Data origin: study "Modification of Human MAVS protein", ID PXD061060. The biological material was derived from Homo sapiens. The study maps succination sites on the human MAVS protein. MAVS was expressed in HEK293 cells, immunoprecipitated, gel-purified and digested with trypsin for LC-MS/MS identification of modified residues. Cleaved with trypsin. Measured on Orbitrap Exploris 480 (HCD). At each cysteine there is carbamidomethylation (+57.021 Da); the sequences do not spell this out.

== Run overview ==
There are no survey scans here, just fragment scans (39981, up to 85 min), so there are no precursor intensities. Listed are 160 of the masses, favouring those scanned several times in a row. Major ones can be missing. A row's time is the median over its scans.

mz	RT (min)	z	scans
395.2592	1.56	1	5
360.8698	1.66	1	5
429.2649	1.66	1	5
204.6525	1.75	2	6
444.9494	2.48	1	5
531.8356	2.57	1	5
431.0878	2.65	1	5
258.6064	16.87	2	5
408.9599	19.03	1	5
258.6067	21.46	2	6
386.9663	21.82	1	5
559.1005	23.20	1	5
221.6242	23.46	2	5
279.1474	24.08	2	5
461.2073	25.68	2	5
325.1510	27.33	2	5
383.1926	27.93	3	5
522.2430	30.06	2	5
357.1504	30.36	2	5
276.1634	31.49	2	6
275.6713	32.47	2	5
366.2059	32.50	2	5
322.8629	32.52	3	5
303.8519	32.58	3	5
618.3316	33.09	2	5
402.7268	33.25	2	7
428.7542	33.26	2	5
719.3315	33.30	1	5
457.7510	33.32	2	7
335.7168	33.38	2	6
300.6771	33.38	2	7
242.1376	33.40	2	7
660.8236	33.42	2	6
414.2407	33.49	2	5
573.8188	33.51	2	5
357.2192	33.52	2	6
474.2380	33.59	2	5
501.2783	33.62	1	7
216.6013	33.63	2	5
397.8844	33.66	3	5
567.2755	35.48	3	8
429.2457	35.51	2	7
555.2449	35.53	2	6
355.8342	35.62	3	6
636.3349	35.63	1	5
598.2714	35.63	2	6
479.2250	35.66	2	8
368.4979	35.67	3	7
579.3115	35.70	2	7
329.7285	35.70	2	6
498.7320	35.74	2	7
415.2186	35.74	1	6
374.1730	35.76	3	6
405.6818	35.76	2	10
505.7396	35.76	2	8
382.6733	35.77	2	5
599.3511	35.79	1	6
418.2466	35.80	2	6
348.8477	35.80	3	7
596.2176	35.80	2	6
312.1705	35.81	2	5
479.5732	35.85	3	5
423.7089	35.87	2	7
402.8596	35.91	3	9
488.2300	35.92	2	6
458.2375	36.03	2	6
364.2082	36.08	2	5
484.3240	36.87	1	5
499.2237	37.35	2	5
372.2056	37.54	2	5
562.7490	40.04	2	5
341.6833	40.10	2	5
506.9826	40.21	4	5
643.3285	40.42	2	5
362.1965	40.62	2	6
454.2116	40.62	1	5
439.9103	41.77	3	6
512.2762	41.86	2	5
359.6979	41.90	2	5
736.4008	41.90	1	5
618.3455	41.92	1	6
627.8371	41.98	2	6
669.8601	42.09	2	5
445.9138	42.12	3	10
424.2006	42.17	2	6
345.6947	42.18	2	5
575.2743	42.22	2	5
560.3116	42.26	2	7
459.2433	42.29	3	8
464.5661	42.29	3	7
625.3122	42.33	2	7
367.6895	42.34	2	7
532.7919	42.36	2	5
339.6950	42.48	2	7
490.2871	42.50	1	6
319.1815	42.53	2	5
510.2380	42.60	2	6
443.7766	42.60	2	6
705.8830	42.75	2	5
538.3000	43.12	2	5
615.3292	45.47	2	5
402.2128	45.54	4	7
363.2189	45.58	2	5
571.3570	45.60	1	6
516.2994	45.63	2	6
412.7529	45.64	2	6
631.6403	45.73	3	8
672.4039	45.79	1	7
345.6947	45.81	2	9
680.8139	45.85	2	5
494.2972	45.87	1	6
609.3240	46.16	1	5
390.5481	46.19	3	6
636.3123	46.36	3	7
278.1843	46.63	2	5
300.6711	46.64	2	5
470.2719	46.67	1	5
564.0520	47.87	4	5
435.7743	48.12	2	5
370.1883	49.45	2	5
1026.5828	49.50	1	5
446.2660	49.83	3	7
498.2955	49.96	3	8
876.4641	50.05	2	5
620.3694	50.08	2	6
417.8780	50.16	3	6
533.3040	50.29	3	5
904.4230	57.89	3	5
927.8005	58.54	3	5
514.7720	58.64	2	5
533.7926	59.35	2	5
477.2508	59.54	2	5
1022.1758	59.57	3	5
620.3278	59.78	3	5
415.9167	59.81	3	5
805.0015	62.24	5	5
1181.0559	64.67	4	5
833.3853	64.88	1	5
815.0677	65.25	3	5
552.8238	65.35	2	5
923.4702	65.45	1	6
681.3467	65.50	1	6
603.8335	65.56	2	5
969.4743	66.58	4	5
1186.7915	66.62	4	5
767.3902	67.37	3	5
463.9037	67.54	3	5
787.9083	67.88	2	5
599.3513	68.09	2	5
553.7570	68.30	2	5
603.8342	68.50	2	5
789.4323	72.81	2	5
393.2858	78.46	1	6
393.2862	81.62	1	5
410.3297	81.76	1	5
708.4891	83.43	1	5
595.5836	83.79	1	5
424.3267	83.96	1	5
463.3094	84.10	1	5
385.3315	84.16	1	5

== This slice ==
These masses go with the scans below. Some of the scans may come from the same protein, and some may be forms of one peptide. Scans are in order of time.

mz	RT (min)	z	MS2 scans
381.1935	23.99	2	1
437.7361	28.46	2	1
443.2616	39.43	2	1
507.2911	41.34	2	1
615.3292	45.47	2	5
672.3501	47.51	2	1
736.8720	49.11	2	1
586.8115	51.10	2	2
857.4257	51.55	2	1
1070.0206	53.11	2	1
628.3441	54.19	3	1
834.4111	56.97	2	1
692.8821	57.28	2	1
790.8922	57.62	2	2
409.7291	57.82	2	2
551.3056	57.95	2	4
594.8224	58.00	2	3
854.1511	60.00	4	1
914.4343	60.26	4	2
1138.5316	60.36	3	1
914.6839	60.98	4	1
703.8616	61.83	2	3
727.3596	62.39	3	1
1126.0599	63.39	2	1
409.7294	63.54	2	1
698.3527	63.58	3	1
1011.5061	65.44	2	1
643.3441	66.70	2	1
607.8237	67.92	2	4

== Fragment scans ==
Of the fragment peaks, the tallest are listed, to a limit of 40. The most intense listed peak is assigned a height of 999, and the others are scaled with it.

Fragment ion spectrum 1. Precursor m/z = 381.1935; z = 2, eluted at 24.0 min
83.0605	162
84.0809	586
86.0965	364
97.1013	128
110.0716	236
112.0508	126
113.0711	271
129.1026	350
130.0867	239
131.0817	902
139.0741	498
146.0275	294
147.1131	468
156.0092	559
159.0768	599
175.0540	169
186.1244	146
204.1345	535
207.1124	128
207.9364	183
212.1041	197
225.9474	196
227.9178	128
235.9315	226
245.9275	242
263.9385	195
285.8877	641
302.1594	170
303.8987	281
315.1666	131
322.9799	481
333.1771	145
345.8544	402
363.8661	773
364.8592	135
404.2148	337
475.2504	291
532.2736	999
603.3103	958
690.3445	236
Assignment: ASAGAAEGK
Confidence: 99%
Matched peaks: {"imm K-NH3": 84.0809, "y1-H2O": 129.1026, "y1-NH3": 130.0867, "a2": 131.0817, "y1": 147.1131, "b2": 159.0768, "y2-H2O": 186.1244, "y2": 204.1345, "b3-H2O": 212.1041, "y7^2": 302.1594, "y3-H2O": 315.1666, "y3": 333.1771, "y4": 404.2148, "y5": 475.2504, "y6": 532.2736, "y7": 603.3103, "y8": 690.3445}

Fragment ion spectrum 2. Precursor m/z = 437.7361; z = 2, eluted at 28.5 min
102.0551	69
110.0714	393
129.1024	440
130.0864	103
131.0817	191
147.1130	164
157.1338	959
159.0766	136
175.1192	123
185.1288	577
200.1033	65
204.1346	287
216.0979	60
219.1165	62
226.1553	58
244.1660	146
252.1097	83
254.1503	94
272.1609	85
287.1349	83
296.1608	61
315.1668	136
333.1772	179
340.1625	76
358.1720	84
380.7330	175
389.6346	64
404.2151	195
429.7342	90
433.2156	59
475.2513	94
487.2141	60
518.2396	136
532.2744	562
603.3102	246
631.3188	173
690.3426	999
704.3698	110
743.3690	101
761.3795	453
Relative to scan 1, this peptide measures about 113.09 Da heavier. Shared peaks include that scan's y1, y2, y3, y4, y5, y6, y7 and y8. Shifted by that mass: scan 1's b2 to 272.1609 (b3 here).
Assignment: LASAGAAEGK
Confidence: 99%
Matched peaks: {"imm E": 102.0551, "y1-H2O": 129.1024, "y1-NH3": 130.0864, "internal AS-CO": 131.0817, "y1": 147.1130, "a2": 157.1338, "internal AS": 159.0766, "b2": 185.1288, "internal AGA": 200.1033, "y2": 204.1346, "internal SAG": 216.0979, "a3": 244.1660, "b3-H2O": 254.1503, "b3": 272.1609, "internal ASAG": 287.1349, "y3-H2O": 315.1668, "y3": 333.1772, "y4": 404.2151, "y5": 475.2513, "y6": 532.2744, "y7": 603.3102, "y8": 690.3426, "y9-H2O": 743.3690, "y9": 761.3795}

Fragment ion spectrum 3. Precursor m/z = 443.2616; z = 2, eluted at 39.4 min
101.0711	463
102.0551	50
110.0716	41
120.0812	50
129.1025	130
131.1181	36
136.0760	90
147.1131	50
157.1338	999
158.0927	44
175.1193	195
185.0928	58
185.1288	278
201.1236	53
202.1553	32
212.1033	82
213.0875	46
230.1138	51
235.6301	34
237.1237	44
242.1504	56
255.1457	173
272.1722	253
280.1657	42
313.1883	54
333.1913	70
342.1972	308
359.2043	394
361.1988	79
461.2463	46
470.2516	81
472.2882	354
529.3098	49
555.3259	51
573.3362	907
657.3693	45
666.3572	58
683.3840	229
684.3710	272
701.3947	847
Assignment: ALQTLSPR
Confidence: 99%
Matched peaks: {"imm Q": 101.0711, "a2": 157.1338, "y1-NH3": 158.0927, "y1": 175.1193, "internal SP": 185.0928, "b2": 185.1288, "internal LS": 201.1236, "internal QT-H2O": 212.1033, "internal QT": 230.1138, "internal LQ": 242.1504, "y2-NH3": 255.1457, "y2": 272.1722, "b3": 313.1883, "y6-H2O^2": 342.1972, "y3": 359.2043, "y4": 472.2882, "y5-H2O": 555.3259, "y5": 573.3362, "y6-H2O": 683.3840, "y6-NH3": 684.3710, "y6": 701.3947}

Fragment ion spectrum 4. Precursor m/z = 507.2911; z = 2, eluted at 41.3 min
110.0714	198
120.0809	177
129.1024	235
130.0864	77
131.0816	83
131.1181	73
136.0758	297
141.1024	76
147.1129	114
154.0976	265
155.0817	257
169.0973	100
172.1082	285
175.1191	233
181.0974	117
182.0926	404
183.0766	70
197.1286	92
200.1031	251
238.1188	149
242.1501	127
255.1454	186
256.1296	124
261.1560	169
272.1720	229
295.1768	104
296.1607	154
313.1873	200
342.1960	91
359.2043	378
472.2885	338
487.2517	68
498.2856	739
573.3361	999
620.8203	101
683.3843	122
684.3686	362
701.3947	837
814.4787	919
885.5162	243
Against scan 3, the neutral mass is about 128.06 Da heavier. Shared peaks include that scan's y1, y2, y3, y4, y5 and y6. Moved by the same mass: that scan's b2 to 313.1873 (b3 here).
Assignment: QALQTLSPR
Confidence: 99%
Matched peaks: {"a2": 172.1082, "y1": 175.1191, "b2-H2O": 182.0926, "b2-NH3": 183.0766, "b2": 200.1031, "internal LQ": 242.1501, "y2-NH3": 255.1454, "y2": 272.1720, "b3-H2O": 295.1768, "b3-NH3": 296.1607, "b3": 313.1873, "y6-H2O^2": 342.1960, "y3": 359.2043, "y4": 472.2885, "p-H2O^2": 498.2856, "y5": 573.3361, "y6-H2O": 683.3843, "y6-NH3": 684.3686, "y6": 701.3947, "y7": 814.4787, "y8": 885.5162}

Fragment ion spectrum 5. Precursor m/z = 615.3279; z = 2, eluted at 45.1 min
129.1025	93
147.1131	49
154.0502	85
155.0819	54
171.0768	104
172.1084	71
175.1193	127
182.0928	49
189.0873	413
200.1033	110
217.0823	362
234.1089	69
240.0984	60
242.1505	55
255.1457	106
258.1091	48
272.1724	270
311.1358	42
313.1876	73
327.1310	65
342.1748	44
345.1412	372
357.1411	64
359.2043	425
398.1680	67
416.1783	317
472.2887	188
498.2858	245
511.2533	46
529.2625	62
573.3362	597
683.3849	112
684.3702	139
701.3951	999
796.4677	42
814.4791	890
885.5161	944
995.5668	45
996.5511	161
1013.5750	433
Compared with scan 4, the neutral mass is about 216.07 Da heavier. The peaks in common include that scan's y1, y2, y3, y4, y5, y6, y7 and y8. Moved by the same mass: that scan's b2 to 416.1783 (b4 here), b3 to 529.2625 (b5 here).
Assignment: SEQALQTLSPR
Confidence: 99%
Matched peaks: {"internal QA-CO": 172.1084, "y1": 175.1193, "a2": 189.0873, "internal QA": 200.1033, "b2": 217.0823, "internal EQ-H2O": 240.0984, "internal LQ": 242.1505, "y2-NH3": 255.1457, "internal EQ": 258.1091, "y2": 272.1724, "internal QAL": 313.1876, "b3-H2O": 327.1310, "y3-NH3": 342.1748, "b3": 345.1412, "y3": 359.2043, "b4-H2O": 398.1680, "b4": 416.1783, "y4": 472.2887, "y9-H2O^2": 498.2858, "b5-H2O": 511.2533, "b5": 529.2625, "y5": 573.3362, "y6-H2O": 683.3849, "y6-NH3": 684.3702, "y6": 701.3951, "y7-H2O": 796.4677, "y7": 814.4791, "y8": 885.5161, "y9-H2O": 995.5668, "y9-NH3": 996.5511, "y9": 1013.5750}

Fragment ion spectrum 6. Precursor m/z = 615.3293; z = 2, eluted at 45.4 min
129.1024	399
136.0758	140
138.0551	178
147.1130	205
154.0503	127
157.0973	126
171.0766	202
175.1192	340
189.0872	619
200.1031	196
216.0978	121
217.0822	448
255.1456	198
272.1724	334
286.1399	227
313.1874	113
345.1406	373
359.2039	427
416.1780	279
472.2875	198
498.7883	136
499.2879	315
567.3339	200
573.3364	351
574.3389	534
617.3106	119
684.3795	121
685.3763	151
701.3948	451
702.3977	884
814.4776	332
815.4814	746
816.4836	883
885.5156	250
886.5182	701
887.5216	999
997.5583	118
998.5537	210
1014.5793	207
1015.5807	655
Same precursor as scan 5 and at about the same time. Recurring here: scan 5's y1, y2, y3, y4, y5, y6, y7 and y8.
Assignment: SEQALQTLSPR
Confidence: 99%
Matched peaks: {"y1": 175.1192, "a2": 189.0872, "b2": 217.0822, "y2-NH3": 255.1456, "y2": 272.1724, "internal QAL": 313.1874, "b3": 345.1406, "y3": 359.2039, "b4": 416.1780, "y4": 472.2875, "y5": 573.3364, "y6": 701.3948, "y7": 814.4776, "y8": 885.5156}

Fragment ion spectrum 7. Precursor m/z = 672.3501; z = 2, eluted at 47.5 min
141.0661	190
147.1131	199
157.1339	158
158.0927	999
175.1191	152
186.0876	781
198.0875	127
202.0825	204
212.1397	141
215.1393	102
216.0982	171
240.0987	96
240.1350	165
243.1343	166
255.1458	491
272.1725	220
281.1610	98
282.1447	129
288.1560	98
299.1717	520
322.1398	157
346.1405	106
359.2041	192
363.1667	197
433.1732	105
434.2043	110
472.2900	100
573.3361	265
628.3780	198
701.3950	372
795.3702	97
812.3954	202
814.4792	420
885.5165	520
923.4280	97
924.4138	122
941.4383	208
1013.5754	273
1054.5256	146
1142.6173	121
Compared with scan 6, this peptide measures about 114.04 Da heavier. Recurring here: scan 6's y1, y2, y3, y4, y5, y6, y7 and y8.
Assignment: NSEQALQTLSPR
Confidence: 99%
Matched peaks: {"y1-NH3": 158.0927, "y1": 175.1191, "b2": 202.0825, "internal TL": 215.1393, "y2-NH3": 255.1458, "y2": 272.1725, "y3": 359.2041, "y4": 472.2900, "y5": 573.3361, "y6": 701.3950, "y7": 814.4792, "y8": 885.5165, "y9": 1013.5754, "b10-H2O": 1054.5256, "y10": 1142.6173}

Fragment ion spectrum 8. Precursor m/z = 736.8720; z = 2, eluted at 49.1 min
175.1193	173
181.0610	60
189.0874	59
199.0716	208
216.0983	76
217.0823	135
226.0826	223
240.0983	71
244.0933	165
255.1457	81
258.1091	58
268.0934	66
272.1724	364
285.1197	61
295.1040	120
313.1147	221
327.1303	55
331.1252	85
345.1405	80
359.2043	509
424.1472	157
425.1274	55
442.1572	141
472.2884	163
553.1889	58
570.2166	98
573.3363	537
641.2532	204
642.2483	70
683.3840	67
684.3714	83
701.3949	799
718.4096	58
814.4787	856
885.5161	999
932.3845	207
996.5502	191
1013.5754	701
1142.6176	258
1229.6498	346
Relative to scan 7, this peptide measures about 129.04 Da heavier. The peaks in common include scan 7's y3, y4, y5, y6, y7, y8, y9 and y10. Shifted by that mass: that scan's b2 to 331.1252 (b3 here).
Assignment: ENSEQALQTLSPR
Confidence: 99%
Matched peaks: {"y1": 175.1193, "internal SE-CO": 189.0874, "internal SE-H2O": 199.0716, "a2": 216.0983, "internal SE": 217.0823, "b2-H2O": 226.0826, "internal EQ-H2O": 240.0983, "b2": 244.0933, "y2-NH3": 255.1457, "internal EQ": 258.1091, "y2": 272.1724, "b3-H2O": 313.1147, "internal SEQ-H2O": 327.1303, "b3": 331.1252, "internal SEQ": 345.1405, "y3": 359.2043, "b4-H2O": 442.1572, "y4": 472.2884, "b5-H2O": 570.2166, "y5": 573.3363, "b6-H2O": 641.2532, "y6-H2O": 683.3840, "y6-NH3": 684.3714, "y6": 701.3949, "y7": 814.4787, "y8": 885.5161, "y9-NH3": 996.5502, "y9": 1013.5754, "y10": 1142.6176, "y11": 1229.6498}

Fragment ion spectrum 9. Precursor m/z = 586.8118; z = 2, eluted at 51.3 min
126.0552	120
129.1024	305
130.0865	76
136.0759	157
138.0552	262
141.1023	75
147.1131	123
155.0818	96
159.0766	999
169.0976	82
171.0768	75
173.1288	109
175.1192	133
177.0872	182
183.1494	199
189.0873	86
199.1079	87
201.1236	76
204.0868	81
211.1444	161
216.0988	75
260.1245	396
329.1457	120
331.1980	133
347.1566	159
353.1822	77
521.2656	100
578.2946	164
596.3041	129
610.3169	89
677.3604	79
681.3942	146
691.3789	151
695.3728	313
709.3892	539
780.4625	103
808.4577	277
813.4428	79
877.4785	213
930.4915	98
Assignment: LPGPTGSVVSTGT
Confidence: 90%
Matched peaks: {"internal PG": 155.0818, "y2-H2O": 159.0766, "internal ST-H2O": 171.0768, "y2": 177.0872, "a2": 183.1494, "internal ST": 189.0873, "internal PT": 199.1079, "b2": 211.1444, "y3-H2O": 260.1245, "y4-H2O": 347.1566, "internal PGPT": 353.1822, "p-NH3^2": 578.2946, "b7": 610.3169, "a8": 681.3942, "b8-H2O": 691.3789, "b8": 709.3892, "a9": 780.4625, "b9": 808.4577, "b10-H2O": 877.4785}

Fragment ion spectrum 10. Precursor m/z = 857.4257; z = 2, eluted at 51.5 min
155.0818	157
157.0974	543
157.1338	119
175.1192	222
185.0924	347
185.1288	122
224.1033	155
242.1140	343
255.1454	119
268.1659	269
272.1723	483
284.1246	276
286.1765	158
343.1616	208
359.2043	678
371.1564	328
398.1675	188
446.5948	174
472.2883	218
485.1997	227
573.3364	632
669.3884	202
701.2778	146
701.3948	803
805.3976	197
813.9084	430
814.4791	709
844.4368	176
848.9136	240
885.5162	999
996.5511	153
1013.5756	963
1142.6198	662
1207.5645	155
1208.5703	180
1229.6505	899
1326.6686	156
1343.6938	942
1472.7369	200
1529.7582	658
Against scan 8, the neutral mass is about 241.11 Da heavier. Shared peaks include scan 8's y4, y5, y6, y7, y8, y9, y10 and y11. Moved by the same mass: that scan's b2 to 485.1997 (b5 here).
Assignment: SPGENSEQALQTLSPR
Confidence: 99%
Matched peaks: {"internal PG": 155.0818, "a2": 157.0974, "internal AL-CO": 157.1338, "y1": 175.1192, "b2": 185.0924, "internal AL": 185.1288, "b3-H2O": 224.1033, "b3": 242.1140, "y2-NH3": 255.1454, "y2": 272.1723, "internal PGE": 284.1246, "a4": 343.1616, "y3": 359.2043, "b4": 371.1564, "internal PGEN": 398.1675, "y4": 472.2883, "b5": 485.1997, "y5": 573.3364, "b7": 701.2778, "y6": 701.3948, "y15-NH3^2": 805.3976, "y15^2": 813.9084, "y7": 814.4791, "p-NH3^2": 848.9136, "y8": 885.5162, "y9-NH3": 996.5511, "y9": 1013.5756, "y10": 1142.6198, "y11": 1229.6505, "y12-NH3": 1326.6686, "y12": 1343.6938, "y13": 1472.7369, "y14": 1529.7582}

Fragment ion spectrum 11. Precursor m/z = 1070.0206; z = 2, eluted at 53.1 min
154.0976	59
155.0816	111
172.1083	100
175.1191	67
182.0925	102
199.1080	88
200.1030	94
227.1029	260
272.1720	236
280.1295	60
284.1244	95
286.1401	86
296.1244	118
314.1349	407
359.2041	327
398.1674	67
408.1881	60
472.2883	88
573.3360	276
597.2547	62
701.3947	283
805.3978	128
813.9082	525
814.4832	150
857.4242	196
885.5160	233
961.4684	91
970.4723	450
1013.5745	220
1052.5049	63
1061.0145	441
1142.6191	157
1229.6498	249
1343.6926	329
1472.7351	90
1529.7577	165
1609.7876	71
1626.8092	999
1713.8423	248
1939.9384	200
Compared with scan 10, this peptide measures about 425.19 Da heavier. Shared peaks include that scan's y8, y9, y10, y11, y12, y13, y14 and y15^2.
Assignment: QAPESPGENSEQALQTLSPR
Confidence: 99%
Matched peaks: {"internal PG": 155.0816, "a2": 172.1083, "y1": 175.1191, "b2-H2O": 182.0925, "internal PE-CO": 199.1080, "b2": 200.1030, "internal PE": 227.1029, "y2": 272.1720, "b3-NH3": 280.1295, "internal PGE": 284.1244, "internal PES-H2O": 296.1244, "internal PES": 314.1349, "y3": 359.2041, "internal PGEN": 398.1674, "b4-H2O": 408.1881, "y4": 472.2883, "y5": 573.3360, "internal PESPGE": 597.2547, "y6": 701.3947, "y15-NH3^2": 805.3978, "y15^2": 813.9082, "y7": 814.4832, "y16^2": 857.4242, "y8": 885.5160, "y18-H2O^2": 961.4684, "y18^2": 970.4723, "y9": 1013.5745, "p-H2O^2": 1061.0145, "y10": 1142.6191, "y11": 1229.6498, "y12": 1343.6926, "y13": 1472.7351, "y14": 1529.7577, "y15-NH3": 1609.7876, "y15": 1626.8092, "y16": 1713.8423, "y18": 1939.9384}

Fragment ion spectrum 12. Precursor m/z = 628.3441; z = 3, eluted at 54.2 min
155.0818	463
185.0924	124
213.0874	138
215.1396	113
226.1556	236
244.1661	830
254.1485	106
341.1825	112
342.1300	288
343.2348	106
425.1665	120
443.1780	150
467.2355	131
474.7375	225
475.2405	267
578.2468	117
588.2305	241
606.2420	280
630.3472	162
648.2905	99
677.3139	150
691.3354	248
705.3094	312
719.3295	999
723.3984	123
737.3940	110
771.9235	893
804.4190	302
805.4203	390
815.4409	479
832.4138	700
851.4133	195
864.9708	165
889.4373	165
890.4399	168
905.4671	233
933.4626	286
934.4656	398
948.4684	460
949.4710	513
Assignment: GPVSPSVSFQPLARSTPR
Confidence: 90%
Matched peaks: {"b2": 155.0818, "a3": 226.1556, "b3": 254.1485, "b4": 341.1825, "y11^2": 630.3472, "y13^2": 723.3984, "y14^2": 771.9235, "y15^2": 815.4409, "y16^2": 864.9708}

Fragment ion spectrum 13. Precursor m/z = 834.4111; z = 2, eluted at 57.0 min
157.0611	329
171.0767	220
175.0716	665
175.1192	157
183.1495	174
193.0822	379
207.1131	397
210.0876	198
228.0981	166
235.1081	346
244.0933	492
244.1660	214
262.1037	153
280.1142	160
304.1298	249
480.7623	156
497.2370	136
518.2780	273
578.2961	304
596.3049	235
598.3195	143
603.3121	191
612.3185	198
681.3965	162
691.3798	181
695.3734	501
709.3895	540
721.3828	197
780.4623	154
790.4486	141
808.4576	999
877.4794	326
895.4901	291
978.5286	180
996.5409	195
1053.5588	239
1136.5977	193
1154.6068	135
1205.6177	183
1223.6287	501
Assignment: LPGPTGSVVSTGTSFSSS
Confidence: 90%
Matched peaks: {"y2-H2O": 175.0716, "a2": 183.1495, "y2": 193.0822, "internal SF-CO": 207.1131, "internal SF": 235.1081, "y3-H2O": 262.1037, "y3": 280.1142, "internal PGPTGS": 497.2370, "a8": 681.3965, "b8-H2O": 691.3798, "b8": 709.3895, "a9": 780.4623, "b9-H2O": 790.4486, "b9": 808.4576, "b10-H2O": 877.4794, "b10": 895.4901, "b11-H2O": 978.5286, "b11": 996.5409, "b12": 1053.5588, "b13-H2O": 1136.5977, "b13": 1154.6068, "b14-H2O": 1223.6287}

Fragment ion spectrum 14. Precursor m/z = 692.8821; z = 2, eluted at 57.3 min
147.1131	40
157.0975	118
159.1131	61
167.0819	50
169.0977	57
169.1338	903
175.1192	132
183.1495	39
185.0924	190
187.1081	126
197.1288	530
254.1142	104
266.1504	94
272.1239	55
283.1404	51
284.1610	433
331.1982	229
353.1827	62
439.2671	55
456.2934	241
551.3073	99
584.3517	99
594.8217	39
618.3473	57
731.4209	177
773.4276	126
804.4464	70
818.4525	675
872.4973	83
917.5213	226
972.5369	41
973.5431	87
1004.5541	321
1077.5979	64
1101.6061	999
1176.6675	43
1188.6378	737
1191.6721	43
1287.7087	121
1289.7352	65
Assignment: PVSPSVSFQPLAR
Confidence: 99%
Matched peaks: {"internal SP-CO": 157.0975, "internal VS-CO": 159.1131, "internal SP-H2O": 167.0819, "internal VS-H2O": 169.0977, "a2": 169.1338, "y1": 175.1192, "internal SP": 185.0924, "internal VS": 187.1081, "b2": 197.1288, "internal SPS-H2O": 254.1142, "b3-H2O": 266.1504, "internal SPS": 272.1239, "b3": 284.1610, "y4-NH3": 439.2671, "y4": 456.2934, "y10^2": 551.3073, "y5": 584.3517, "y11^2": 594.8217, "y6": 731.4209, "y7": 818.4525, "y8": 917.5213, "y9": 1004.5541, "y10": 1101.6061, "y11": 1188.6378, "y12": 1287.7087}

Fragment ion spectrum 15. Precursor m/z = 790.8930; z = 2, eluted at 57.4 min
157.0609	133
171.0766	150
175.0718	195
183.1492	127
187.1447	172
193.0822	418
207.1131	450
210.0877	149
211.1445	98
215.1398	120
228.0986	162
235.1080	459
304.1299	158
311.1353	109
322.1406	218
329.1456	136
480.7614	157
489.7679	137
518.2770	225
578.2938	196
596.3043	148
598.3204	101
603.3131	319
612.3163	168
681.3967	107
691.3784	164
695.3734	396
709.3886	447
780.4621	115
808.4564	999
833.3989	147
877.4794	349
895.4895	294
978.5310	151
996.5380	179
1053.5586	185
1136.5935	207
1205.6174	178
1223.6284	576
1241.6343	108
Against scan 13, the neutral mass is about 87.04 Da lighter. Shared peaks include scan 13's b8, b9, b10, b11, b12 and y2.
Assignment: LPGPTGSVVSTGTSFSS
Confidence: 98%
Matched peaks: {"y2-H2O": 175.0718, "a2": 183.1492, "y2": 193.0822, "internal SF-CO": 207.1131, "b2": 211.1445, "internal SF": 235.1080, "y3-H2O": 322.1406, "a8": 681.3967, "b8-H2O": 691.3784, "b8": 709.3886, "a9": 780.4621, "b9": 808.4564, "b10-H2O": 877.4794, "b10": 895.4895, "b11-H2O": 978.5310, "b11": 996.5380, "b12": 1053.5586, "b13-H2O": 1136.5935, "b14-H2O": 1223.6284, "b14": 1241.6343}

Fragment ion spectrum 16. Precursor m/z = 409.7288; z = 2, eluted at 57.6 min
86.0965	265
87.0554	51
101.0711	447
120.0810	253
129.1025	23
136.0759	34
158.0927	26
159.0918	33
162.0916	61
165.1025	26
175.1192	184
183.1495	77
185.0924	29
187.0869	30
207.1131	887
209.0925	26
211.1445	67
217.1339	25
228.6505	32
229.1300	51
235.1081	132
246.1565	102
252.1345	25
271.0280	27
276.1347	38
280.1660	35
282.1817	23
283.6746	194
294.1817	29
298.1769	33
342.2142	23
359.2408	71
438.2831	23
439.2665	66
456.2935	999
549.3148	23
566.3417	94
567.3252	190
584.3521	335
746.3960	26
Against scan 14, the neutral mass is about 566.31 Da lighter. Recurring here: that scan's y1, y4 and y5.
Assignment: SFQPLAR
Confidence: 99%
Matched peaks: {"imm L/I": 86.0965, "imm Q": 101.0711, "imm F": 120.0810, "y1-NH3": 158.0927, "y1": 175.1192, "internal PL-CO": 183.1495, "a2": 207.1131, "internal PL": 211.1445, "y4^2": 228.6505, "y2-NH3": 229.1300, "b2": 235.1081, "y2": 246.1565, "internal FQ": 276.1347, "internal PLA": 282.1817, "y3-NH3": 342.2142, "y3": 359.2408, "y4-H2O": 438.2831, "y4-NH3": 439.2665, "y4": 456.2935, "y5-NH3": 567.3252, "y5": 584.3521}

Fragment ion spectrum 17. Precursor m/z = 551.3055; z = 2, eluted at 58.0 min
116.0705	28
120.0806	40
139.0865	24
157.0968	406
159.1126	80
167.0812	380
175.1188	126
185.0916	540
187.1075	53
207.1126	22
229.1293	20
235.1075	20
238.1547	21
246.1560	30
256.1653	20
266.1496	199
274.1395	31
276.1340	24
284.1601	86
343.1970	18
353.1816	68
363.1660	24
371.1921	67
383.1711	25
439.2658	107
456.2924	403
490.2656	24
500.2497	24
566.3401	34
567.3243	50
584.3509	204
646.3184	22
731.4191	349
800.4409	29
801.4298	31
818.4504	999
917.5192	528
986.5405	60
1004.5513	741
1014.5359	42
Relative to scan 14, this peptide measures about 283.15 Da lighter. The peaks in common include scan 14's y1, y4, y5, y6, y7, y8 and y9.
Assignment: PSVSFQPLAR
Confidence: 99%
Matched peaks: {"imm F": 120.0806, "a2": 157.0968, "internal SV-CO": 159.1126, "b2-H2O": 167.0812, "y1": 175.1188, "b2": 185.0916, "internal SV": 187.1075, "internal SF-CO": 207.1126, "y2-NH3": 229.1293, "internal SF": 235.1075, "y2": 246.1560, "a3": 256.1653, "b3-H2O": 266.1496, "internal SVS": 274.1395, "internal FQ": 276.1340, "b3": 284.1601, "a4": 343.1970, "b4-H2O": 353.1816, "internal SFQ": 363.1660, "b4": 371.1921, "y4-NH3": 439.2658, "y4": 456.2924, "b5-H2O": 500.2497, "y5-NH3": 567.3243, "y5": 584.3509, "b6": 646.3184, "y6": 731.4191, "y7-H2O": 800.4409, "y7-NH3": 801.4298, "y7": 818.4504, "y8": 917.5192, "y9-H2O": 986.5405, "y9": 1004.5513}

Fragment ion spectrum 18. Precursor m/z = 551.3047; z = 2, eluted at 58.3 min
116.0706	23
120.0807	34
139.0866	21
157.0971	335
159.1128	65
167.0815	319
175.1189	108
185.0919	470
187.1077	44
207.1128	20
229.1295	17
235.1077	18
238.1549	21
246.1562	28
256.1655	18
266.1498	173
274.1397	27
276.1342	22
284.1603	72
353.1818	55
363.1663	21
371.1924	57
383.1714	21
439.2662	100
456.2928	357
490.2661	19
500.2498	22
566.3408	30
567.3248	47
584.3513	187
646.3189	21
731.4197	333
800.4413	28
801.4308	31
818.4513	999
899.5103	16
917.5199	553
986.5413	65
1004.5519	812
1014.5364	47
Same precursor as scan 17 and at about the same time. Shared peaks include that scan's y1, y2, y4, y5, y6, y7, y8 and y9.
Assignment: PSVSFQPLAR
Confidence: 99%
Matched peaks: {"imm F": 120.0807, "a2": 157.0971, "internal SV-CO": 159.1128, "b2-H2O": 167.0815, "y1": 175.1189, "b2": 185.0919, "internal SV": 187.1077, "internal SF-CO": 207.1128, "y2-NH3": 229.1295, "internal SF": 235.1077, "y2": 246.1562, "a3": 256.1655, "b3-H2O": 266.1498, "internal SVS": 274.1397, "internal FQ": 276.1342, "b3": 284.1603, "b4-H2O": 353.1818, "internal SFQ": 363.1663, "b4": 371.1924, "y4-NH3": 439.2662, "y4": 456.2928, "b5-H2O": 500.2498, "y5-NH3": 567.3248, "y5": 584.3513, "b6": 646.3189, "y6": 731.4197, "y7-H2O": 800.4413, "y7-NH3": 801.4308, "y7": 818.4513, "y8-H2O": 899.5103, "y8": 917.5199, "y9-H2O": 986.5413, "y9": 1004.5519}

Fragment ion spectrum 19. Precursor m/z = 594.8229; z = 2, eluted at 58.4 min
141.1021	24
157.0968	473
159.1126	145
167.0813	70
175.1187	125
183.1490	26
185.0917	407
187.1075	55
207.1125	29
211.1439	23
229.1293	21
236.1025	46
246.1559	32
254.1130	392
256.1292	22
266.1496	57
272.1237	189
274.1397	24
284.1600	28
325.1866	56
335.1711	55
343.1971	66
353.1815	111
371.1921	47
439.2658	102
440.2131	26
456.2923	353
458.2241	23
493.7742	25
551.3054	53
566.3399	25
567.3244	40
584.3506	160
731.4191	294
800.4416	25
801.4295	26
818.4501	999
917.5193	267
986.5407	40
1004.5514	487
Compared with scan 17, the neutral mass is about 87.03 Da heavier. The peaks in common include scan 17's y1, y2, y4, y5, y6, y7, y8 and y9. Shifted by that mass: that scan's b2 to 272.1237 (b3 here), b3 to 371.1921 (b4 here), b4 to 458.2241 (b5 here).
Assignment: SPSVSFQPLAR
Confidence: 99%
Matched peaks: {"a2": 157.0968, "internal SV-CO": 159.1126, "b2-H2O": 167.0813, "y1": 175.1187, "internal PL-CO": 183.1490, "b2": 185.0917, "internal SV": 187.1075, "internal PL": 211.1439, "y2-NH3": 229.1293, "y2": 246.1559, "b3-H2O": 254.1130, "internal SVS-H2O": 256.1292, "internal PSV-H2O": 266.1496, "b3": 272.1237, "internal SVS": 274.1397, "internal PSV": 284.1600, "a4": 343.1971, "b4-H2O": 353.1815, "b4": 371.1921, "y4-NH3": 439.2658, "b5-H2O": 440.2131, "y4": 456.2923, "b5": 458.2241, "y9-H2O^2": 493.7742, "y10^2": 551.3054, "y5-NH3": 567.3244, "y5": 584.3506, "y6": 731.4191, "y7-H2O": 800.4416, "y7-NH3": 801.4295, "y7": 818.4501, "y8": 917.5193, "y9-H2O": 986.5407, "y9": 1004.5514}

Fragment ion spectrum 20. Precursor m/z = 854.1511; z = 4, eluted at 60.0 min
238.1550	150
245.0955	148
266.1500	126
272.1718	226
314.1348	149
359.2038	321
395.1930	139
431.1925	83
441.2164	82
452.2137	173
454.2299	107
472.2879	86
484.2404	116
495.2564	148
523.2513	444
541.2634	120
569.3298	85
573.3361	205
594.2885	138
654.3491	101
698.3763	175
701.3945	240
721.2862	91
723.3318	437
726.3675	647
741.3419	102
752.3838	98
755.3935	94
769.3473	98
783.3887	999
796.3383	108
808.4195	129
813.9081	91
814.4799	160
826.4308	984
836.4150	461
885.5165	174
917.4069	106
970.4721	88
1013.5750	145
Relative to scan 11, this peptide measures about 1274.55 Da heavier. Recurring here: scan 11's y4, y5, y6, y7, y8, y9, y15^2 and y18^2.
Assignment: EPSYPM[Oxidation]PVQETQAPESPGENSEQALQTLSPR
Confidence: 90%
Matched peaks: {"y2": 272.1718, "b3": 314.1348, "y3": 359.2038, "internal PM[Oxidation]PV": 441.2164, "internal PVQE": 454.2299, "y4": 472.2879, "y5": 573.3361, "y6": 701.3945, "b6": 721.2862, "y15^2": 813.9081, "y7": 814.4799, "y8": 885.5165, "b8": 917.4069, "y18^2": 970.4721, "y9": 1013.5750}

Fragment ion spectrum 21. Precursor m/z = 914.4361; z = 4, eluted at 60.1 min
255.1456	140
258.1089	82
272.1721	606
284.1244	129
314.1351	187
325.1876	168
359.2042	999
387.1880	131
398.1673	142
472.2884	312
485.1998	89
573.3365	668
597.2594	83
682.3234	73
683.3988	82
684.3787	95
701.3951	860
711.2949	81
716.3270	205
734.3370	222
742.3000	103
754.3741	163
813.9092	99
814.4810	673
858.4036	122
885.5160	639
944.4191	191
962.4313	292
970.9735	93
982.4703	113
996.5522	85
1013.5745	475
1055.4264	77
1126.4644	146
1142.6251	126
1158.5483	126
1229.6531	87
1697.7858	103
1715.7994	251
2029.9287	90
Compared with scan 11, the neutral mass is about 1515.69 Da heavier. The peaks in common include scan 11's y5, y6, y7, y8, y9, y10, y11 and y15^2. Shifted by that mass: scan 11's b2 to 1715.7994 (b15 here).
Assignment: EKEPSYPMPVQETQAPESPGENSEQALQTLSPR
Confidence: 99%
Matched peaks: {"y2-NH3": 255.1456, "internal QE": 258.1089, "y2": 272.1721, "internal PGE": 284.1244, "internal EPS": 314.1351, "internal PVQ": 325.1876, "y3": 359.2042, "b3": 387.1880, "internal PGEN": 398.1673, "y4": 472.2884, "internal PGENS": 485.1998, "y5": 573.3365, "internal PMPVQE": 682.3234, "y6": 701.3951, "b6-H2O": 716.3270, "b6": 734.3370, "y15^2": 813.9092, "y7": 814.4810, "b15^2": 858.4036, "y8": 885.5160, "b8-H2O": 944.4191, "b8": 962.4313, "y9-NH3": 996.5522, "y9": 1013.5745, "y10": 1142.6251, "b10": 1158.5483, "y11": 1229.6531, "b15-H2O": 1697.7858, "b15": 1715.7994}

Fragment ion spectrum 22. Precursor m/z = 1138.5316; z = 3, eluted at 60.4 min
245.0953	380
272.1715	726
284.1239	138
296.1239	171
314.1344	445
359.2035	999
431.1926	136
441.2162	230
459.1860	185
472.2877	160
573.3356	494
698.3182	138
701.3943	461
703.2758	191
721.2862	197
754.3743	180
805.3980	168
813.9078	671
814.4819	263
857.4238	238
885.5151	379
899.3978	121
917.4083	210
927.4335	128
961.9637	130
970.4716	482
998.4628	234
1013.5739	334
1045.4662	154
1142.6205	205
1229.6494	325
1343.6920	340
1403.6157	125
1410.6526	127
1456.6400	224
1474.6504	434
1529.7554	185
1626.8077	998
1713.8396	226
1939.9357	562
Same neutral mass as scan 20, in a different charge state and at about the same time. Recurring here: scan 20's y4, y5, y6, y7, y8, y9, y15^2 and y18^2.
Assignment: EPSYPM[Oxidation]PVQETQAPESPGENSEQALQTLSPR
Confidence: 99%
Matched peaks: {"internal PM[Oxidation]": 245.0953, "y2": 272.1715, "internal PGE": 284.1239, "b3-H2O": 296.1239, "b3": 314.1344, "y3": 359.2035, "internal PM[Oxidation]PV": 441.2162, "b4-H2O": 459.1860, "y4": 472.2877, "y5": 573.3356, "internal PM[Oxidation]PVQE": 698.3182, "y6": 701.3943, "b6-H2O": 703.2758, "b6": 721.2862, "y15-NH3^2": 805.3980, "y15^2": 813.9078, "y7": 814.4819, "y16^2": 857.4238, "y8": 885.5151, "b8-H2O": 899.3978, "b8": 917.4083, "y18-NH3^2": 961.9637, "y18^2": 970.4716, "y9": 1013.5739, "b9": 1045.4662, "y10": 1142.6205, "y11": 1229.6494, "y12": 1343.6920, "b12": 1403.6157, "b13-CH4SO": 1410.6526, "b13-H2O": 1456.6400, "b13": 1474.6504, "y14": 1529.7554, "y15": 1626.8077, "y16": 1713.8396, "y18": 1939.9357}

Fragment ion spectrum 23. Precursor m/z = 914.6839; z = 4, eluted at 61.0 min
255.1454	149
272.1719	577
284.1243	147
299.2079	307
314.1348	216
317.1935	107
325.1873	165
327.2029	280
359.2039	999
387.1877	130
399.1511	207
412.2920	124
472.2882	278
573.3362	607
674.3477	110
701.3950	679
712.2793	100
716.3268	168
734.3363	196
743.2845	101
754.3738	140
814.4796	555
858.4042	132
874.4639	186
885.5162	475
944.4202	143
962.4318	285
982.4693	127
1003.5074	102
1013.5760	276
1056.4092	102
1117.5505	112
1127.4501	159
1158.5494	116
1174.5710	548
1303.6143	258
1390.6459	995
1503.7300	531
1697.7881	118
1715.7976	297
Assignment: EKEPSYPMPVQETQAPESPGENSEQALQTLSPR via the M+1 peak
Confidence: 40%
Not ruled out: EKEPSYPMPVQETQAPESPGEN[Deamidated]SEQALQTLSPR (40%); anything else (20%)
A deamidated peptide is hard to tell from a heavier isotope of the unmodified one.
Matched peaks (best match): {"y2-NH3": 255.1454, "y2": 272.1719, "internal PGE": 284.1243, "internal EPS": 314.1348, "internal PVQ": 325.1873, "y3": 359.2039, "b3": 387.1877, "y4": 472.2882, "y5": 573.3362, "y6": 701.3950, "b6-H2O": 716.3268, "b6": 734.3363, "y7": 814.4796, "b15^2": 858.4042, "y8": 885.5162, "b8-H2O": 944.4202, "b8": 962.4318, "y9": 1013.5760, "b10": 1158.5494, "b15-H2O": 1697.7881, "b15": 1715.7976}

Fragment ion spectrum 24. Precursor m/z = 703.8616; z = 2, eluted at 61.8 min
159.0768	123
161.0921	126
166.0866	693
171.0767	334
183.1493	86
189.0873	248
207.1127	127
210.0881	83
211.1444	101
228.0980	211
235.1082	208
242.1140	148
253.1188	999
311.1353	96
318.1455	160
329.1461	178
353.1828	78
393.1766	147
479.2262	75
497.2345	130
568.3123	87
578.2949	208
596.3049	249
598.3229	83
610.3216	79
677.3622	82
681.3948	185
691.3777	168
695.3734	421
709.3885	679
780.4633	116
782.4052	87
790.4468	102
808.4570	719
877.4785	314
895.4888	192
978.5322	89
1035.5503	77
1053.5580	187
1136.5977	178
Compared with scan 15, the neutral mass is about 174.06 Da lighter. The peaks in common include scan 15's b2, b8, b9, b10 and b12.
Assignment: LPGPTGSVVSTGTSF
Confidence: 98%
Matched peaks: {"internal TG": 159.0768, "internal ST-CO": 161.0921, "y1": 166.0866, "internal ST-H2O": 171.0767, "a2": 183.1493, "internal ST": 189.0873, "b2": 211.1444, "y2-H2O": 235.1082, "y2": 253.1188, "internal PGPT": 353.1828, "y4-H2O": 393.1766, "internal PGPTGS": 497.2345, "b7": 610.3216, "a8": 681.3948, "b8-H2O": 691.3777, "b8": 709.3885, "a9": 780.4633, "b9-H2O": 790.4468, "b9": 808.4570, "b10-H2O": 877.4785, "b10": 895.4888, "b11-H2O": 978.5322, "b12-H2O": 1035.5503, "b12": 1053.5580, "b13-H2O": 1136.5977}

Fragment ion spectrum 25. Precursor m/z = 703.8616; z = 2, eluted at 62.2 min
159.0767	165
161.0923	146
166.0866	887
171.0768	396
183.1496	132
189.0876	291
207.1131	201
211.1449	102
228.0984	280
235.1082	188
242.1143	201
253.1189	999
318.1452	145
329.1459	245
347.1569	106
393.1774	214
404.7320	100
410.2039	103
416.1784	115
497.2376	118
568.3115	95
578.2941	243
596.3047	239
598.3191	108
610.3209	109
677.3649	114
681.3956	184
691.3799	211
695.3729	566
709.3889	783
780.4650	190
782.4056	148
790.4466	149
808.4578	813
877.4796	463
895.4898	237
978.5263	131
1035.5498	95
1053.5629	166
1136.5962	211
Same precursor as scan 24 and at about the same time. The peaks in common include that scan's b2, b7, b8, b9, b10, b12, y1 and y2.
Assignment: LPGPTGSVVSTGTSF
Confidence: 98%
Matched peaks: {"internal TG": 159.0767, "internal ST-CO": 161.0923, "y1": 166.0866, "internal ST-H2O": 171.0768, "a2": 183.1496, "internal ST": 189.0876, "b2": 211.1449, "y2-H2O": 235.1082, "y2": 253.1189, "internal STGT": 347.1569, "y4-H2O": 393.1774, "internal PGPTG": 410.2039, "internal PGPTGS": 497.2376, "b7": 610.3209, "a8": 681.3956, "b8-H2O": 691.3799, "b8": 709.3889, "a9": 780.4650, "b9-H2O": 790.4466, "b9": 808.4578, "b10-H2O": 877.4796, "b10": 895.4898, "b11-H2O": 978.5263, "b12-H2O": 1035.5498, "b12": 1053.5629, "b13-H2O": 1136.5962}

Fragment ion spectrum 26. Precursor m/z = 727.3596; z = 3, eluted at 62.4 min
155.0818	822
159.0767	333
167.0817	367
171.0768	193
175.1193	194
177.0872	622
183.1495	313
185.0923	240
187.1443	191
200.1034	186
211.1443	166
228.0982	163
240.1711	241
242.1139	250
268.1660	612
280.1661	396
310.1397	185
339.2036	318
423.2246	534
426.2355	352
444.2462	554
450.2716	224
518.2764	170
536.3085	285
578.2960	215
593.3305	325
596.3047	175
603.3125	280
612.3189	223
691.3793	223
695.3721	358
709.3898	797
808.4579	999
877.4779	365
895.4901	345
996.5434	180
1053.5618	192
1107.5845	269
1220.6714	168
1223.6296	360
Against scan 13, the neutral mass is about 512.25 Da heavier. The peaks in common include scan 13's b8, b9, b10, b11 and b12.
Assignment: LPGPTGSVVSTGTSFSSSSPGLAS
Confidence: 90%
Matched peaks: {"internal PG": 155.0818, "y2-H2O": 159.0767, "internal SP-H2O": 167.0817, "y2": 177.0872, "a2": 183.1495, "internal SP": 185.0923, "b2": 211.1443, "a3": 240.1711, "internal SPG": 242.1139, "b3": 268.1660, "internal PGLA": 339.2036, "y5-H2O": 426.2355, "y5": 444.2462, "b8-H2O": 691.3793, "b8": 709.3898, "b9": 808.4579, "b10-H2O": 877.4779, "b10": 895.4901, "b11": 996.5434, "b12": 1053.5618, "b14-H2O": 1223.6296}

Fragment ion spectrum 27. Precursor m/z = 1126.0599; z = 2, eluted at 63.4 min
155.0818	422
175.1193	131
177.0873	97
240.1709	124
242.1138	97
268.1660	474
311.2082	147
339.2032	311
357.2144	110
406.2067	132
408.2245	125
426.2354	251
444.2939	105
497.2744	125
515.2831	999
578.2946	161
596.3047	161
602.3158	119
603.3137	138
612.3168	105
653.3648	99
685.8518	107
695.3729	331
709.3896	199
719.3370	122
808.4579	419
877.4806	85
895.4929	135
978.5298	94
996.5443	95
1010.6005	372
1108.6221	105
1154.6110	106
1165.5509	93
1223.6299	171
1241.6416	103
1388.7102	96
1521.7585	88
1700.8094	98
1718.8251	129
Relative to scan 26, the neutral mass is about 71.05 Da heavier. Recurring here: scan 26's b3, b8, b9, b10 and b11. Shifted by that mass: that scan's y5 to 515.2831 (y6 here).
Assignment: LPGPTGSVVSTGTSFSSSSPGLASA
Confidence: 90%
Matched peaks: {"internal PG": 155.0818, "y2": 177.0873, "a3": 240.1709, "internal SPG": 242.1138, "b3": 268.1660, "internal PGLA": 339.2032, "internal PGLAS": 426.2354, "y6-H2O": 497.2744, "y6": 515.2831, "y7": 602.3158, "b8": 709.3896, "b9": 808.4579, "b10-H2O": 877.4806, "b10": 895.4929, "b11-H2O": 978.5298, "b11": 996.5443, "b13": 1154.6110, "b14-H2O": 1223.6299, "b14": 1241.6416, "b15": 1388.7102, "b19-H2O": 1718.8251}

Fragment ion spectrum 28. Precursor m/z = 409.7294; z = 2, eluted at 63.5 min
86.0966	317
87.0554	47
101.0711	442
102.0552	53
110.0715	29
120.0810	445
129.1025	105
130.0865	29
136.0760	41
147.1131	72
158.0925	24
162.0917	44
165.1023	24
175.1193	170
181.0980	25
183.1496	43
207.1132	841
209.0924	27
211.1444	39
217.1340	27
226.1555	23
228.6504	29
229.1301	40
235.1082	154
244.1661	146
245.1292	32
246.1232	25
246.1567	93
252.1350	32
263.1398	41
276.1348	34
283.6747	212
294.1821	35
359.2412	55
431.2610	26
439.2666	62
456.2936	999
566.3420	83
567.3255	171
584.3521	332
Same precursor as scan 16, but 6 min later. Recurring here: that scan's b2, y1, y2, y3, y4, y4^2 and y5.
Assignment: SFQPLAR
Confidence: 99%
Matched peaks: {"imm L/I": 86.0966, "imm Q": 101.0711, "imm F": 120.0810, "y1-NH3": 158.0925, "y1": 175.1193, "internal PL-CO": 183.1496, "a2": 207.1132, "internal PL": 211.1444, "y4^2": 228.6504, "y2-NH3": 229.1301, "b2": 235.1082, "y2": 246.1567, "internal FQ": 276.1348, "y3": 359.2412, "y4-NH3": 439.2666, "y4": 456.2936, "y5-NH3": 567.3255, "y5": 584.3521}

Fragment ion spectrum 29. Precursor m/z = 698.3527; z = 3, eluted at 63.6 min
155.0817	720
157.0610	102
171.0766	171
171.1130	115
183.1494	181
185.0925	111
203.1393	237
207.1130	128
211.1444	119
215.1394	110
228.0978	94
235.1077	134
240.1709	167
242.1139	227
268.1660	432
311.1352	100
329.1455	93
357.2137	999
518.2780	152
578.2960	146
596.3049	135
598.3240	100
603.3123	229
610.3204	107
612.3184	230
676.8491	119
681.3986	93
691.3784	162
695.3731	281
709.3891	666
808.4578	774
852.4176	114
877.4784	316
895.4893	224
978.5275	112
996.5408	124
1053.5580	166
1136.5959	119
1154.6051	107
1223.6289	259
Compared with scan 26, the neutral mass is about 87.02 Da lighter. Shared peaks include scan 26's b2, b3, b8, b9, b10, b11 and b12.
Assignment: LPGPTGSVVSTGTSFSSSSPGLA
Confidence: 99%
Matched peaks: {"internal PG": 155.0817, "internal GL": 171.1130, "a2": 183.1494, "internal SP": 185.0925, "y2": 203.1393, "internal SF-CO": 207.1130, "b2": 211.1444, "internal SF": 235.1077, "a3": 240.1709, "internal SPG": 242.1139, "b3": 268.1660, "internal SSPG": 329.1455, "y4": 357.2137, "b7": 610.3204, "a8": 681.3986, "b8-H2O": 691.3784, "b8": 709.3891, "b9": 808.4578, "y9": 852.4176, "b10-H2O": 877.4784, "b10": 895.4893, "b11-H2O": 978.5275, "b11": 996.5408, "b12": 1053.5580, "b13-H2O": 1136.5959, "b13": 1154.6051, "b14-H2O": 1223.6289}

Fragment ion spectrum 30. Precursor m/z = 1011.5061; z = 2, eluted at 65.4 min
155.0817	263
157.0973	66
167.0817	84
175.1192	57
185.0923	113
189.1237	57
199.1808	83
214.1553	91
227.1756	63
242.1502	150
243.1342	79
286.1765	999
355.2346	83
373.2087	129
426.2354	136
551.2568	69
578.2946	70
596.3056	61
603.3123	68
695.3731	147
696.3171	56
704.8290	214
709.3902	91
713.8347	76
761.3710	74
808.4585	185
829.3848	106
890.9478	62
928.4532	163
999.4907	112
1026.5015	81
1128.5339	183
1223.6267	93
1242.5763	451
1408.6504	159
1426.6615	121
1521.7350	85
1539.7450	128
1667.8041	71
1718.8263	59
Compared with scan 29, this peptide measures about 71.04 Da lighter. The peaks in common include scan 29's b8 and b9. Moved by the same mass: scan 29's y4 to 286.1765 (y3 here).
Assignment: LPGPTGSVVSTGTSFSSSSPGL
Confidence: 60%
Not ruled out: anything else (40%)
Matched peaks: {"y2": 189.1237, "y3": 286.1765, "y4": 373.2087, "b8": 709.3902, "b9": 808.4585, "b14-H2O": 1223.6267, "b19-H2O": 1718.8263}

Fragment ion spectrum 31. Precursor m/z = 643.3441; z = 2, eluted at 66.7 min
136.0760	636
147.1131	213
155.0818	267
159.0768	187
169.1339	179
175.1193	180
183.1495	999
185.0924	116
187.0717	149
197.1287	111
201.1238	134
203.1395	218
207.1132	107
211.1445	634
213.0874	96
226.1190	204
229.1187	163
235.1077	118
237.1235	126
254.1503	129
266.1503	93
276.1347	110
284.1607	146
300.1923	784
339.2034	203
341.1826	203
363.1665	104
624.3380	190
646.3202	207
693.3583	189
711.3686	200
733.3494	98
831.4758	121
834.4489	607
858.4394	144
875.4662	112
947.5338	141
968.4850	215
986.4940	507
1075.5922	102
Relative to scan 12, the neutral mass is about 597.34 Da lighter. Recurring here: scan 12's b2, b3 and b4.
Assignment: GPVSPSVSFQPLA
Confidence: 99%
Matched peaks: {"b2": 155.0818, "y2": 203.1395, "b3": 254.1503, "internal PVS-H2O": 266.1503, "internal PVS": 284.1607, "y3": 300.1923, "internal QPL": 339.2034, "b4": 341.1826, "internal SFQ": 363.1665, "b7": 624.3380, "internal PSVSFQ": 646.3202, "b8-H2O": 693.3583, "b8": 711.3686, "b9": 858.4394, "b10-H2O": 968.4850, "b10": 986.4940}

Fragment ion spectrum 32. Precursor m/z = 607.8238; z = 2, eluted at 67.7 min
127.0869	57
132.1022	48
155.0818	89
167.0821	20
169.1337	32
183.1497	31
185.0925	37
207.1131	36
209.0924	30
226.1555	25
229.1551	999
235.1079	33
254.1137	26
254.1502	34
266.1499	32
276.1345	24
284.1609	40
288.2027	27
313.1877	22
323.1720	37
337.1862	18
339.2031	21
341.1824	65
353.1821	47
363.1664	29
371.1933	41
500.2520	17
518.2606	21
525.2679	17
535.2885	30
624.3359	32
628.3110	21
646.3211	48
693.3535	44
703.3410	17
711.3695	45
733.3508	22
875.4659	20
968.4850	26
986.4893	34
Relative to scan 31, this peptide measures about 71.04 Da lighter. The peaks in common include scan 31's b2, b3, b4, b7, b8 and b10. Moved by the same mass: scan 31's y2 to 132.1022 (y1 here), y3 to 229.1551 (y2 here).
Assignment: GPVSPSVSFQPL
Confidence: 99%
Matched peaks: {"a2": 127.0869, "y1": 132.1022, "b2": 155.0818, "internal SP-H2O": 167.0821, "internal SP": 185.0925, "internal SF-CO": 207.1131, "a3": 226.1555, "y2": 229.1551, "internal SF": 235.1079, "b3": 254.1502, "internal PVS-H2O": 266.1499, "internal FQ": 276.1345, "internal PVS": 284.1609, "a4": 313.1877, "b4-H2O": 323.1720, "y3-H2O": 339.2031, "b4": 341.1824, "internal SFQ": 363.1664, "internal VSPS": 371.1933, "internal PSVSF": 518.2606, "b6": 525.2679, "b7": 624.3359, "internal PSVSFQ": 646.3211, "b8-H2O": 693.3535, "b8": 711.3695, "b10-H2O": 968.4850, "b10": 986.4893}

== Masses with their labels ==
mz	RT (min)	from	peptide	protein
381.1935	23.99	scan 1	ASAGAAEGK	MAVS
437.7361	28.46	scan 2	LASAGAAEGK	MAVS
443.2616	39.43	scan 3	ALQTLSPR	MAVS
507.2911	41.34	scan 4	QALQTLSPR	MAVS
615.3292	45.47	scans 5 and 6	SEQALQTLSPR	MAVS
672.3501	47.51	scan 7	NSEQALQTLSPR	MAVS
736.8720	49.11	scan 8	ENSEQALQTLSPR	MAVS
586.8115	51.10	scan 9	LPGPTGSVVSTGT	MAVS
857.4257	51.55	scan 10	SPGENSEQALQTLSPR	MAVS
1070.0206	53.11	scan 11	QAPESPGENSEQALQTLSPR	MAVS
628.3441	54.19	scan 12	GPVSPSVSFQPLARSTPR	MAVS
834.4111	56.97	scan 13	LPGPTGSVVSTGTSFSSS	MAVS
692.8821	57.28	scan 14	PVSPSVSFQPLAR	MAVS
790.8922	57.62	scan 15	LPGPTGSVVSTGTSFSS	MAVS
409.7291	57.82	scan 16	SFQPLAR	MAVS (or a close relative)
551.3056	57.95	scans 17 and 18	PSVSFQPLAR	MAVS
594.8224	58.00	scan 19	SPSVSFQPLAR	MAVS
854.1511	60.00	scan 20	EPSYPM[Oxidation]PVQETQAPESPGENSEQALQTLSPR	MAVS
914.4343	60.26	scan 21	EKEPSYPMPVQETQAPESPGENSEQALQTLSPR	MAVS
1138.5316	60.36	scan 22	EPSYPM[Oxidation]PVQETQAPESPGENSEQALQTLSPR	MAVS
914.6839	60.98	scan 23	EKEPSYPMPVQETQAPESPGENSEQALQTLSPR via the M+1 peak (uncertain)	MAVS
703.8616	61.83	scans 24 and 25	LPGPTGSVVSTGTSF	MAVS
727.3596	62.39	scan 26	LPGPTGSVVSTGTSFSSSSPGLAS	MAVS
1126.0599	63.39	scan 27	LPGPTGSVVSTGTSFSSSSPGLASA	MAVS
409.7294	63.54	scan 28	SFQPLAR	MAVS (or a close relative)
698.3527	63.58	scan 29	LPGPTGSVVSTGTSFSSSSPGLA	MAVS
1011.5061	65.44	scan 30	LPGPTGSVVSTGTSFSSSSPGL (uncertain)	MAVS, if the peptide is right
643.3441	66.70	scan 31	GPVSPSVSFQPLA	MAVS
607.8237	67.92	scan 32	GPVSPSVSFQPL	MAVS

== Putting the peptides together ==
- Scans 1, 2, 3, 4, 5, 6, 7, 8, 9, 10, 11, 12, 13, 14, 15, 16, 17, 18, 19, 20, 21, 22, 23, 24, 25, 26, 27, 28, 29, 31 and 32: 25 peptides of Mitochondrial antiviral-signaling protein (MAVS, Q7Z434). These scans cover residues 135-167, 219-236 and 240-270 of its 540 residues. 1 of the peptides could also come from a close relative. Scan 30 may belong here too.